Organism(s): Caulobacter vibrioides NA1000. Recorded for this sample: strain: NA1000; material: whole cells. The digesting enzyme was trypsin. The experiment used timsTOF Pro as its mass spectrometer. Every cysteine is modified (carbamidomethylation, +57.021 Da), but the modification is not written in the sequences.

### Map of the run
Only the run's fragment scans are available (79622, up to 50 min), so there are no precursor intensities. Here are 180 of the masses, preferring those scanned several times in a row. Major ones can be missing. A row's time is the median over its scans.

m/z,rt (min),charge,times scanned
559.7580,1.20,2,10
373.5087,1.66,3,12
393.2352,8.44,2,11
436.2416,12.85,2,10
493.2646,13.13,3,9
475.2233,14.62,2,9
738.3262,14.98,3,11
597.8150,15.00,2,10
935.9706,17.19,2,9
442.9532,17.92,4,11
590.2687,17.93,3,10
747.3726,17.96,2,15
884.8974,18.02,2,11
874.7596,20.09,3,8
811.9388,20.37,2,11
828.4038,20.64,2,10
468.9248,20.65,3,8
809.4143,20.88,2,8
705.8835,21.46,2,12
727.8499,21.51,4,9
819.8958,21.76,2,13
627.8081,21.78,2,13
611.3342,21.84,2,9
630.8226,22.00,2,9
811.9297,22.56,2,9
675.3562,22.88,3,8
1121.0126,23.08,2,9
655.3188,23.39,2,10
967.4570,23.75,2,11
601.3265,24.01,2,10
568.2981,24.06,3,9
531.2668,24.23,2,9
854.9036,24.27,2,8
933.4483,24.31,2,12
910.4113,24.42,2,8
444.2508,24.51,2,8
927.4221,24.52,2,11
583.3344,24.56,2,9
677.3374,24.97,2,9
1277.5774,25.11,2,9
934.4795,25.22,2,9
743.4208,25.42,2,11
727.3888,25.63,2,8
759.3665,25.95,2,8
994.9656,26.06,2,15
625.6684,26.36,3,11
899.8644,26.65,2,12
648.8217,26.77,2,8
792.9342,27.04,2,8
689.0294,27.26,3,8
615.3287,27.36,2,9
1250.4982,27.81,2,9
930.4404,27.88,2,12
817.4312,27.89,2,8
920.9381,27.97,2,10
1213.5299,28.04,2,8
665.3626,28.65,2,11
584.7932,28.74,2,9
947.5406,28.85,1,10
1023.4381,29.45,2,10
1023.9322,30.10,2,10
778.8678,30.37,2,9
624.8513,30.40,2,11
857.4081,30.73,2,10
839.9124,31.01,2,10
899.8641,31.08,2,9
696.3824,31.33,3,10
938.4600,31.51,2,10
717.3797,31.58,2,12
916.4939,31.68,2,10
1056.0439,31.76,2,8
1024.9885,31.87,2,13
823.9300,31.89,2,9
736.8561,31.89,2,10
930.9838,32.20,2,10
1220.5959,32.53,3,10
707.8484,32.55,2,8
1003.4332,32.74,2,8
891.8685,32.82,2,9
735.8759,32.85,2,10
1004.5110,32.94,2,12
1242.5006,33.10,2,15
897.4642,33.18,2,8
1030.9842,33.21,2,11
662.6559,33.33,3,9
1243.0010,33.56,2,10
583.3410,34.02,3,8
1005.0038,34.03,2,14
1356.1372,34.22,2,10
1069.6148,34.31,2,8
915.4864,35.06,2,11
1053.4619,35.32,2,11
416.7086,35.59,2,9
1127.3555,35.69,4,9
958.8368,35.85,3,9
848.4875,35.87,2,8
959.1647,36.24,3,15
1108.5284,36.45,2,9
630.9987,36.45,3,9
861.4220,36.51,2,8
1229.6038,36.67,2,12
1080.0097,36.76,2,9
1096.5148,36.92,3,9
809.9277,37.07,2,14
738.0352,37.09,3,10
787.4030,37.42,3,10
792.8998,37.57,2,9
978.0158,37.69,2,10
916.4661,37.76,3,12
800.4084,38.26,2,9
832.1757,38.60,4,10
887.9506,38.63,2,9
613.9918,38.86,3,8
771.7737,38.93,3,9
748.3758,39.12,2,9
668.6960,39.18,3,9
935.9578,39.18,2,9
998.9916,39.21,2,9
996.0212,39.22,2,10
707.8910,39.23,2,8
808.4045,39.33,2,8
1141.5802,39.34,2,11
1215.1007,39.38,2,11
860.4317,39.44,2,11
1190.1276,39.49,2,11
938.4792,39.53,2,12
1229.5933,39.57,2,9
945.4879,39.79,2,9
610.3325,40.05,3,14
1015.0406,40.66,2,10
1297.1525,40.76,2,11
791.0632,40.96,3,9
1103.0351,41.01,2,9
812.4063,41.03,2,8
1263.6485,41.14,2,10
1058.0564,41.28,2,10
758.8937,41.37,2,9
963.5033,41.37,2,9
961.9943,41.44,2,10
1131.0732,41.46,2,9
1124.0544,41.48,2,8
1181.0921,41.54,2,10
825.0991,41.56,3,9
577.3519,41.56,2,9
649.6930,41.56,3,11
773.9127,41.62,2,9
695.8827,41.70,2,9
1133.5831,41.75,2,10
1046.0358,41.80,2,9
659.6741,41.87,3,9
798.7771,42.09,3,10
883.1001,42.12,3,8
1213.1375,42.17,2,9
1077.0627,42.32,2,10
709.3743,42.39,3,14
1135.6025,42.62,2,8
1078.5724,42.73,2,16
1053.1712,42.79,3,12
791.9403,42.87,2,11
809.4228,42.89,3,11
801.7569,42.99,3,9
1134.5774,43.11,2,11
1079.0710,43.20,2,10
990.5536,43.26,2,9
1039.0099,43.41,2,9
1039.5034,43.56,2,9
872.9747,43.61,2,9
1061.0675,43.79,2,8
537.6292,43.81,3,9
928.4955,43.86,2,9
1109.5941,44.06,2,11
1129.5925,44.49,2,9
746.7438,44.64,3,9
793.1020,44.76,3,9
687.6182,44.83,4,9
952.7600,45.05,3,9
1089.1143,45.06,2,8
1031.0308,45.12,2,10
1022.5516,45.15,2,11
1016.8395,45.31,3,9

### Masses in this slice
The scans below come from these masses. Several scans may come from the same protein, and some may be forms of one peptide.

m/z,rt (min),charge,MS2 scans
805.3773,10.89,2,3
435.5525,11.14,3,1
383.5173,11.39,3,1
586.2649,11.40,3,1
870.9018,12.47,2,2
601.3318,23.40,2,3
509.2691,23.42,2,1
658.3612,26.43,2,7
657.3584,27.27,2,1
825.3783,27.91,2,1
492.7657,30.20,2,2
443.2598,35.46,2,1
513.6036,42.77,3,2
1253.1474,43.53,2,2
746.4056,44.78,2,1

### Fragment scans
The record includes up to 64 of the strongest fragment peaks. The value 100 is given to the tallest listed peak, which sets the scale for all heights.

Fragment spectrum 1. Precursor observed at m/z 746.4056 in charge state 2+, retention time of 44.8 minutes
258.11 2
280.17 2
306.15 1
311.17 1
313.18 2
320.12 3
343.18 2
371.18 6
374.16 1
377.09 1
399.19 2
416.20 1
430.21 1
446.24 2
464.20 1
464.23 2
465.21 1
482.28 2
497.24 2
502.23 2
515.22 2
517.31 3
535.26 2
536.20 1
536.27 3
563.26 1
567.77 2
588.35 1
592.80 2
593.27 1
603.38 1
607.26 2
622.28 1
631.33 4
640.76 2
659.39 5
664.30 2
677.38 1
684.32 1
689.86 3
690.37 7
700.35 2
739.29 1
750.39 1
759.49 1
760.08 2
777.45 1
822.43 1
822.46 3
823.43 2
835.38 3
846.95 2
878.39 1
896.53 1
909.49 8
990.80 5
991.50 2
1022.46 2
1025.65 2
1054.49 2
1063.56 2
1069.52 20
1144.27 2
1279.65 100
Explained peaks:
| m/z | ion |
|---|---|
| 517.31 | y4 |
| 588.35 | y5 +A |
| 659.39 | y6 +A |
| 822.46 | y7 +Y |
| 909.49 | y8 +S |
| 1069.52 | y9 +C |
| 535.26 | y9++ |
| 1279.65 | y11 +PI |
| 689.86 | y12++ +V |
| 446.24 | y8-H2O++ |
| 631.33 | y11-H2O++ |
| 306.15 | internal-YAA |
| 371.18 | internal-PIC |
Putative IDs:
- IVPICSYAAAWLK (very strong)
Protein: Acetyltransferase (CCNA_00937, A0A0H3C869)

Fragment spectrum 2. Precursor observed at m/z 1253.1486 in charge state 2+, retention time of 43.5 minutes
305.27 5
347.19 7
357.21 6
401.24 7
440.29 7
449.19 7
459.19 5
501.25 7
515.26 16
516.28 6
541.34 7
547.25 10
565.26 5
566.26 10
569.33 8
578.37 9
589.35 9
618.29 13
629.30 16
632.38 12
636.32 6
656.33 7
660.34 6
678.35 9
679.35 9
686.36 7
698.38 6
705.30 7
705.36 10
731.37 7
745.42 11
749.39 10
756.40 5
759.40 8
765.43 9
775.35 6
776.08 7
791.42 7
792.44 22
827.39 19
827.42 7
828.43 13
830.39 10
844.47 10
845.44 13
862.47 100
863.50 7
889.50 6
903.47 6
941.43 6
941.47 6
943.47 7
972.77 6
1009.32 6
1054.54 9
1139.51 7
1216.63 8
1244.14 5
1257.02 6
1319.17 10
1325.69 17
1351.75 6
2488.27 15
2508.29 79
Explained peaks: nothing assigned
Putative IDs: unknown
Several fragments fit a peptide of similar m/z: NYSTVLLAPGYGLTLNPTNPDQR (2+), giving y4 515.26, b5 565.26, y5 629.30, b8 862.47, y12 1325.69

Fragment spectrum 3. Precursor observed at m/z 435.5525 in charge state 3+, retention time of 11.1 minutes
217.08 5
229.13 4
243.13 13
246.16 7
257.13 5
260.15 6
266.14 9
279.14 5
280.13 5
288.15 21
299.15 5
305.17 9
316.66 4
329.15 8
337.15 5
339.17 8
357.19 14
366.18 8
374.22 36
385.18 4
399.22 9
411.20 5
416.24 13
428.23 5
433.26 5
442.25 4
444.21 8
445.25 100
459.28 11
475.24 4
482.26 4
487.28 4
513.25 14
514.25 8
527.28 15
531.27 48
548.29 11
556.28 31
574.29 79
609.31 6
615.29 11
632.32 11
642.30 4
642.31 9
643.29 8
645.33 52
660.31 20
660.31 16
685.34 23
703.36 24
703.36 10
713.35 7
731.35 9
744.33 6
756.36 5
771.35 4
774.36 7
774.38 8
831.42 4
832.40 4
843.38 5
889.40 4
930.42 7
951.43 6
Explained peaks:
| m/z | ion |
|---|---|
| 246.16 | y2 +AR |
| 374.22 | y3 +Q |
| 445.25 | y4 +A |
| 574.29 | y5 +E |
| 645.33 | y6 +A |
| 774.38 | y7 +E |
| 889.40 | y8 +D |
| 288.15 | b2 +RM |
| 416.24 | b3 +K |
| 531.27 | b4 +D |
| 266.14 | b4++ |
| 660.31 | b5 +E |
| 731.35 | b6 +A |
| 366.18 | b6++ |
| 229.13 | y2-NH3 |
| 357.19 | y3-NH3 |
| 428.23 | y4-NH3 |
| 556.28 | y5-H2O |
| 756.36 | y7-H2O |
| 399.22 | b3-NH3 |
| 514.25 | b4-NH3 |
| 257.13 | b4-H2O++ |
| 642.30 | b5-H2O |
| 643.29 | b5-NH3 |
| 713.35 | b6-H2O |
| 843.38 | b7-NH3 |
| 260.15 | a2 |
| 632.32 | a5 |
| 703.36 | a6 |
Putative IDs:
- RMKDEAEAQAR (very strong)
Protein: ATP synthase subunit b (atpF, A0A0H3C3F7)

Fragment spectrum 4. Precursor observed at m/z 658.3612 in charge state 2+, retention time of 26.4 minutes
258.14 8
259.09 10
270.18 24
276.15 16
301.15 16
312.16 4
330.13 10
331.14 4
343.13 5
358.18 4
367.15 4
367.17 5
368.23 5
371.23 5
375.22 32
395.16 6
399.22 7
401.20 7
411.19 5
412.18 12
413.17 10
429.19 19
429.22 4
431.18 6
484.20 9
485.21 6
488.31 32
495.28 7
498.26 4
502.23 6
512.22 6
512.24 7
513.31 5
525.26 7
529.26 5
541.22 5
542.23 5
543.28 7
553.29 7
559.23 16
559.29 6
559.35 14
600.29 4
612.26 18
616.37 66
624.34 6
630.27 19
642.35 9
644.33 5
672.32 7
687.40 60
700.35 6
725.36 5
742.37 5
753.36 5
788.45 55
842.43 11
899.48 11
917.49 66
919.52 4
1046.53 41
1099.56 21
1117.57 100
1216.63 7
Explained peaks:
| m/z | ion |
|---|---|
| 276.15 | y2 +EK |
| 375.22 | y3 +V |
| 488.31 | y4 +I |
| 559.35 | y5 +A |
| 616.37 | y6 +G |
| 687.40 | y7 +A |
| 788.45 | y8 +T |
| 917.49 | y9 +E |
| 1046.53 | y10 +E |
| 1117.57 | y11 +A |
| 559.29 | y11++ |
| 1216.63 | y12 +V |
| 270.18 | b3 +VVA |
| 399.22 | b4 +E |
| 700.35 | b7 +ETA |
| 258.14 | y2-H2O |
| 899.48 | y9-H2O |
| 1099.56 | y11-H2O |
| 371.23 | a4 |
| 259.09 | internal-EE |
| 301.15 | internal-TAGA |
| 330.13 | internal-AEE |
| 429.19 | internal-VAEE |
Putative IDs:
- VVAEETAGAIVEK (very strong)
Protein: ATP synthase subunit b (atpF, A0A0H3C3F7)

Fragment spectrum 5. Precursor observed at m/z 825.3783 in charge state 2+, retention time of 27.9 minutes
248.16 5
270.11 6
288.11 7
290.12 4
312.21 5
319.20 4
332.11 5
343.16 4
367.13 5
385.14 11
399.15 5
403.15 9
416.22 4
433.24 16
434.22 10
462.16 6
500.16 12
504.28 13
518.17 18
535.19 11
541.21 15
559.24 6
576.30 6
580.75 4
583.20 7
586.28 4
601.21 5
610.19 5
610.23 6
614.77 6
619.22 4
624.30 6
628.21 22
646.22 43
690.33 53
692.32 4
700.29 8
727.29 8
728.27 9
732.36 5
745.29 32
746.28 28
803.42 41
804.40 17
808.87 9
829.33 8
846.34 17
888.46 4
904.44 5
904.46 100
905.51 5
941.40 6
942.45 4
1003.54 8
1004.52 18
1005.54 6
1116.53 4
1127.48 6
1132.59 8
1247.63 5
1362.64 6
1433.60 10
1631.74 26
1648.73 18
Explained peaks: nothing assigned
Putative IDs: not identified

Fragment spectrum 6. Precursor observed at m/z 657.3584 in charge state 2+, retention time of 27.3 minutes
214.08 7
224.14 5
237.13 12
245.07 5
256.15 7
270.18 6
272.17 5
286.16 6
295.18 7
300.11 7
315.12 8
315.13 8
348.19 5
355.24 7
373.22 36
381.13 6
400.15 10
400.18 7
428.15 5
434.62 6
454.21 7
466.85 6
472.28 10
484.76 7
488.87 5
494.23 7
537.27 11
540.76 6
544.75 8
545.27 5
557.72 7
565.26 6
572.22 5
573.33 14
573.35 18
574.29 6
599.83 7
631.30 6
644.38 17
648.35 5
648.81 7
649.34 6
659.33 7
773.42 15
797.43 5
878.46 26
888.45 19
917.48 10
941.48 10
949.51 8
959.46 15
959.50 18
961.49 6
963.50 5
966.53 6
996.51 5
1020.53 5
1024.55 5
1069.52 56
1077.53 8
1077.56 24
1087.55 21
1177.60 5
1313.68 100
Explained peaks:
| m/z | ion |
|---|---|
| 272.17 | y2 +PR |
| 373.22 | y3 +T |
| 472.28 | y4 +V |
| 573.33 | y5 +T |
| 644.38 | y6 +A |
| 773.42 | y7 +E |
| 888.45 | y8 +D |
| 959.50 | y9 +A |
| 1087.55 | y10 +Q |
| 355.24 | b3 +LLQ |
| 941.48 | b9 |
| 1069.52 | y10-H2O |
| 1024.55 | b10-H2O |
| 648.35 | p-H2O++ |
Putative IDs:
- LLQADEATVTPR (very strong)
Protein: Bleomycin resistance protein (CCNA_02988, A0A0H3CC16)

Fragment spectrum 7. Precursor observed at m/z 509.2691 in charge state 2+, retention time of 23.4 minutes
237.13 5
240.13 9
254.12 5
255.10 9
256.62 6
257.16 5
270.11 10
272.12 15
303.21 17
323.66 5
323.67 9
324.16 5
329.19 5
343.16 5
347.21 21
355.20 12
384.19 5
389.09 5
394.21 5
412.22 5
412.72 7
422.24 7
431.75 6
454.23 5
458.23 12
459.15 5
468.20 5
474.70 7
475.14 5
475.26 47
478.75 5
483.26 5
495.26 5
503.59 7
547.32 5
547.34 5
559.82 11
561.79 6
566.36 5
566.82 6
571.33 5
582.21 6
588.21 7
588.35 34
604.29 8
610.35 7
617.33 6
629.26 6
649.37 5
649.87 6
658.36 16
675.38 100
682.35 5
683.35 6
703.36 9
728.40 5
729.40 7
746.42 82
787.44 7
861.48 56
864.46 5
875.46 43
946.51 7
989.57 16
Explained peaks:
| m/z | ion |
|---|---|
| 347.21 | y3 +TAR |
| 475.26 | y4 +Q |
| 588.35 | y5 +I |
| 675.38 | y6 +S |
| 746.42 | y7 +A |
| 875.46 | y8 +E |
| 272.12 | b3 +AAE |
| 458.23 | y4-NH3 |
| 329.19 | y6-H2O++ |
Putative IDs:
- AAEASIQTAR (very strong)
Protein: ATP synthase subunit b (atpF, A0A0H3C3F7)

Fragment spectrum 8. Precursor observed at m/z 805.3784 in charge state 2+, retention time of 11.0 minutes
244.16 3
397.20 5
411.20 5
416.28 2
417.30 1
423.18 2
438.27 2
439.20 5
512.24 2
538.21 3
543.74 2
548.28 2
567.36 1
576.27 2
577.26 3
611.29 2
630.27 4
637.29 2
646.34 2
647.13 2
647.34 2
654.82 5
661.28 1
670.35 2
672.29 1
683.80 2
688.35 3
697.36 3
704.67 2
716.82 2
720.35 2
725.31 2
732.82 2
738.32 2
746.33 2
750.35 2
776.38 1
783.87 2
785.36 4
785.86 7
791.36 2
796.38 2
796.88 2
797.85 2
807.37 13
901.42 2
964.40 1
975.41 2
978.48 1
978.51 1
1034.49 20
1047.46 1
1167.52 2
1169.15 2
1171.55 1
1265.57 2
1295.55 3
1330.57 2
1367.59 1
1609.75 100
Explained peaks:
| m/z | ion |
|---|---|
| 244.16 | y2 +PK |
| 646.34 | y6 |
| 1034.49 | y10 |
| 1171.55 | y11 +H |
| 654.82 | y12++ +H |
| 439.20 | b4 |
| 964.40 | b9 |
| 1295.55 | b12 +TTE |
| 683.80 | b13++ +A |
| 1047.46 | b10-H2O |
| 411.20 | a4 |
| 796.38 | p-H2O++ |
| 796.88 | p-H2O++ isotope |
Putative IDs:
- ATEHHGTTETTEAPK (strong)
Protein: ATP synthase subunit b (atpF, A0A0H3C3F7)

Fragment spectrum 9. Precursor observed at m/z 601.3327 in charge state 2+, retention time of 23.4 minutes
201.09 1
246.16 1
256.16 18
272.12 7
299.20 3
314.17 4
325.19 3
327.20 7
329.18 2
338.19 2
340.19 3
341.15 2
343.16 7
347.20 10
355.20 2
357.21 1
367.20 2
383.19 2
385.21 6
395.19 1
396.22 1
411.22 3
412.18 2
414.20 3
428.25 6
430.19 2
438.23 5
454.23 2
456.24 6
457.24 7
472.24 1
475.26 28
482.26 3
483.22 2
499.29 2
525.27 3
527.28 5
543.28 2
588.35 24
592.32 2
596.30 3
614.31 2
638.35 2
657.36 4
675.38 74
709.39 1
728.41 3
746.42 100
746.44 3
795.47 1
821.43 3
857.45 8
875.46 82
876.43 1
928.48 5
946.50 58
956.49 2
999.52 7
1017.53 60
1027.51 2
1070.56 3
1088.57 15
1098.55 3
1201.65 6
Against scan 7, the neutral mass is about 184.13 Da heavier. Shared peaks include scan 7's y3, y4, y5, y6, y7 and y8. Moved by the same mass: that scan's b3 to 456.24 (b5 here).
Explained peaks:
| m/z | ion |
|---|---|
| 246.16 | y2 +AR |
| 347.20 | y3 +T |
| 475.26 | y4 +Q |
| 588.35 | y5 +I |
| 675.38 | y6 +S |
| 338.19 | y6++ |
| 746.42 | y7 +A |
| 875.46 | y8 +E |
| 438.23 | y8++ |
| 946.50 | y9 +A |
| 1017.53 | y10 +A |
| 1088.57 | y11 +A |
| 256.16 | b3 +LAA |
| 327.20 | b4 +A |
| 456.24 | b5 +E |
| 527.28 | b6 +A |
| 614.31 | b7 +S |
| 657.36 | y6-H2O |
| 728.41 | y7-H2O |
| 857.45 | y8-H2O |
| 928.48 | y9-H2O |
| 999.52 | y10-H2O |
| 1070.56 | y11-H2O |
| 596.30 | b7-H2O |
| 709.39 | b8-H2O |
| 428.25 | a5 |
| 499.29 | a6 |
| 592.32 | p-H2O++ |
| 1201.65 | p |
| 201.09 | internal-AE |
| 272.12 | internal-AAE |
| 343.16 | internal-AAAE |
Putative IDs:
- LAAAEASIQTAR (very strong)
Protein: ATP synthase subunit b (atpF, A0A0H3C3F7)

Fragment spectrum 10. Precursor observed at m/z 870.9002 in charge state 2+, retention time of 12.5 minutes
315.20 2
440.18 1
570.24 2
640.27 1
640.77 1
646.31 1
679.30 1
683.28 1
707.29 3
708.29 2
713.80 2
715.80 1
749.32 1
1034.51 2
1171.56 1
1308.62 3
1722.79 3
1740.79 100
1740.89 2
Against scan 8, the neutral mass is about 131.04 Da heavier. The peaks in common include scan 8's y10 and y11. Moved by the same mass, divided by the ion's charge: that scan's b4 to 570.24 (b5 here), b13++ to 749.32 (b14++ here).
Explained peaks:
| m/z | ion |
|---|---|
| 315.20 | y3 +APK |
| 1034.51 | y10 |
| 1171.56 | y11 +H |
| 1308.62 | y12 +H |
| 570.24 | b5 |
| 707.29 | b6 +H |
| 713.80 | b13++ |
| 749.32 | b14++ +A |
| 646.31 | y12-NH3++ |
| 640.27 | b12-H2O++ |
| 679.30 | a6 |
| 1740.79 | p |
| 640.77 | b12-H2O++ isotope |
Putative IDs:
- MATEHHGTTETTEAPK (strong)
Protein: ATP synthase subunit b (atpF, A0A0H3C3F7)

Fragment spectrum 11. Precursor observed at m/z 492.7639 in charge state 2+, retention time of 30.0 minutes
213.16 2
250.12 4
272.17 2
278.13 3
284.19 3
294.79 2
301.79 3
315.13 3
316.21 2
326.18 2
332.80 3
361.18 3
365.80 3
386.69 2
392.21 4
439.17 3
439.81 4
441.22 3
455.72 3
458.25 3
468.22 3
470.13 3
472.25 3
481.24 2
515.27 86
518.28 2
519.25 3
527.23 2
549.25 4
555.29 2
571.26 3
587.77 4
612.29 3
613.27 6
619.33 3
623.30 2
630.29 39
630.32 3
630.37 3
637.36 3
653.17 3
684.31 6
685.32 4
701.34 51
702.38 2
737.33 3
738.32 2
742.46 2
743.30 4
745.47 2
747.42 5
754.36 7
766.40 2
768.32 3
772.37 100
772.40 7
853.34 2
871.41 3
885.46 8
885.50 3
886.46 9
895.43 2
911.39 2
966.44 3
Explained peaks: nothing assigned
Putative IDs: unidentified

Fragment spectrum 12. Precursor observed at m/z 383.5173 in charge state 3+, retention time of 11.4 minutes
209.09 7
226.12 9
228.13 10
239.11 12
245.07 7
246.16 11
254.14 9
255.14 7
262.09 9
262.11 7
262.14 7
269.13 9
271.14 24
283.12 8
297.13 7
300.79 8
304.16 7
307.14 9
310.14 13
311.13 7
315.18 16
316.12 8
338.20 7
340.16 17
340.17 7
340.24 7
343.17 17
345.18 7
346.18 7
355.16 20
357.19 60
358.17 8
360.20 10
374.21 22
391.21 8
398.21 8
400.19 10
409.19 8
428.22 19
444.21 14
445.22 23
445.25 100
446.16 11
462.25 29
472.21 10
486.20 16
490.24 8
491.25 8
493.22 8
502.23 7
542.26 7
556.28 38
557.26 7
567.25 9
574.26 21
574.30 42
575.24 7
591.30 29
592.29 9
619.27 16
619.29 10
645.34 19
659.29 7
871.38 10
Relative to scan 3, this peptide measures about 156.11 Da lighter. The peaks in common include that scan's y2, y3, y4, y5 and y6. Moved by the same mass: scan 3's b6 to 575.24 (b5 here).
Explained peaks:
| m/z | ion |
|---|---|
| 246.16 | y2 +AR |
| 374.21 | y3 +Q |
| 445.25 | y4 +A |
| 574.30 | y5 +E |
| 645.34 | y6 +A |
| 575.24 | b5 |
| 357.19 | y3-NH3 |
| 428.22 | y4-NH3 |
| 556.28 | y5-H2O |
| 557.26 | y5-NH3 |
| 871.38 | y8-H2O |
| 486.20 | b4-H2O |
| 271.14 | internal-AQA |
| 316.12 | internal-DEA |
Putative IDs:
- MKDEAEAQAR (very strong)
Protein: ATP synthase subunit b (atpF, A0A0H3C3F7)

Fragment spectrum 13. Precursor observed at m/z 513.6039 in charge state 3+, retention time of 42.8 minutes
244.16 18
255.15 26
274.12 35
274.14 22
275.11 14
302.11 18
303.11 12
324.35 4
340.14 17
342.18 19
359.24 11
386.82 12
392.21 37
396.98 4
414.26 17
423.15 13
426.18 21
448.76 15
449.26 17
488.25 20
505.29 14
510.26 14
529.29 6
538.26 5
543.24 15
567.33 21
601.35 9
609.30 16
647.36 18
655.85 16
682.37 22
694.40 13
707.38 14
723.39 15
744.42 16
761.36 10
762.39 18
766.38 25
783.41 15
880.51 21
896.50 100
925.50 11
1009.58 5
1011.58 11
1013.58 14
Explained peaks:
| m/z | ion |
|---|---|
| 359.24 | y3 +ALR |
| 567.33 | y5 +AH |
| 682.37 | y6 +D |
| 783.41 | y7 +T |
| 392.21 | y7++ |
| 896.50 | y8 +L |
| 448.76 | y8++ |
| 1009.58 | y9 +L |
| 505.29 | y9++ |
| 655.85 | y11++ +DW |
| 766.38 | y7-NH3 |
| 449.26 | y8++ isotope |
Putative IDs:
- DIDWLLTDAHALR (very strong)
Protein: Acetyltransferase, GNAT family (CCNA_00859, A0A0H3C7Z7)

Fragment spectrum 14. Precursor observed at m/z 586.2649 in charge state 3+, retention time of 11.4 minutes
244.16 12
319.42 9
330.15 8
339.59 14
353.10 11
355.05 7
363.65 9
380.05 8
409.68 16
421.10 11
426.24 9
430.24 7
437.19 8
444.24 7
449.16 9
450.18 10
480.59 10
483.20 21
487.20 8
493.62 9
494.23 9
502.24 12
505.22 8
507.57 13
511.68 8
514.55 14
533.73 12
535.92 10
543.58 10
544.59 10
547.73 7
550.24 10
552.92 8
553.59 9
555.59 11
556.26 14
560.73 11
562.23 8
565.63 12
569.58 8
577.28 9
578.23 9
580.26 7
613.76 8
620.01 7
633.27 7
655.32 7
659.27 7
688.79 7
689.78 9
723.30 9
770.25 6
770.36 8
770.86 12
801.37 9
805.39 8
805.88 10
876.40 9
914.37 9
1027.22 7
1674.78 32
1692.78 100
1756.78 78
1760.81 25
Explained peaks:
| m/z | ion |
|---|---|
| 244.16 | y2 +PK |
| 444.24 | y4 +EA |
| 805.39 | y15++ |
| 449.16 | b4 |
| 723.30 | b6 +HH |
| 426.24 | y4-H2O |
| 577.28 | y11-H2O++ |
| 580.26 | p-H2O+++ |
| 1756.78 | p |
Putative IDs:
- M[+15.9949]ATEHHGTTETTEAPK (strong)
Protein: ATP synthase subunit b (atpF, A0A0H3C3F7)

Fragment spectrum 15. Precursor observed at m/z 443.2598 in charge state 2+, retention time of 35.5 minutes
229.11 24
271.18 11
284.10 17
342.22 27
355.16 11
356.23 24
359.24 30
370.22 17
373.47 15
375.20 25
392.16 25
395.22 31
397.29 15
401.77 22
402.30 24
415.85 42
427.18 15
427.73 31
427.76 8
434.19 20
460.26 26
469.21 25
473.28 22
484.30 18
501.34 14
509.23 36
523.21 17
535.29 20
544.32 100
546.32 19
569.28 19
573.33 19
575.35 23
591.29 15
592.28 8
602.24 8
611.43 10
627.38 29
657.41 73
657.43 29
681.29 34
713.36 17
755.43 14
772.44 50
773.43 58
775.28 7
Explained peaks:
| m/z | ion |
|---|---|
| 359.24 | y3 +ALR |
| 473.28 | y4 +N |
| 544.32 | y5 +A |
| 657.41 | y6 +L |
| 772.44 | y7 +D |
| 229.11 | b2 +LD |
| 271.18 | y2-NH3 |
| 342.22 | y3-NH3 |
Putative IDs:
- LDLANALR (very strong)
Protein: Acetyltransferase, GNAT family (CCNA_00859, A0A0H3C7Z7)

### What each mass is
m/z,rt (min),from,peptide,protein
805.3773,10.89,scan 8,ATEHHGTTETTEAPK,atpF
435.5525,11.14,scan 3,RMKDEAEAQAR,atpF
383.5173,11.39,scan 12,MKDEAEAQAR,atpF
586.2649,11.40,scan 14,M[+15.9949]ATEHHGTTETTEAPK,atpF
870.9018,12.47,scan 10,MATEHHGTTETTEAPK,atpF
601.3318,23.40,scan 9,LAAAEASIQTAR,atpF
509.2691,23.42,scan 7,AAEASIQTAR,atpF
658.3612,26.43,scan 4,VVAEETAGAIVEK,atpF
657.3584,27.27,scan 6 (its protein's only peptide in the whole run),LLQADEATVTPR,Bleomycin resistance protein (A0A0H3CC16) (rests on one peptide)
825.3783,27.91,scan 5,not assigned,-
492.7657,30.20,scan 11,not assigned,-
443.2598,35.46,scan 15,LDLANALR,"Acetyltransferase, GNAT family (A0A0H3C7Z7)"
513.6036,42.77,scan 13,DIDWLLTDAHALR,"Acetyltransferase, GNAT family (A0A0H3C7Z7)"
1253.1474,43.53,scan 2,not assigned,-
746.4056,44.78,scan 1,IVPICSYAAAWLK,Acetyltransferase (A0A0H3C869)

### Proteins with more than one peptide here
- Scans 3, 4, 7, 8, 9, 10, 12 and 14: 7 peptides of ATP synthase subunit b (atpF, A0A0H3C3F7). These scans cover residues 1-16, 76-86, 129-140 and 149-161 of its 177 residues.
- Scans 13 and 15: 2 peptides of Acetyltransferase, GNAT family (CCNA_00859, A0A0H3C7Z7). These scans cover residues 3-15 and 83-90 of its 295 residues.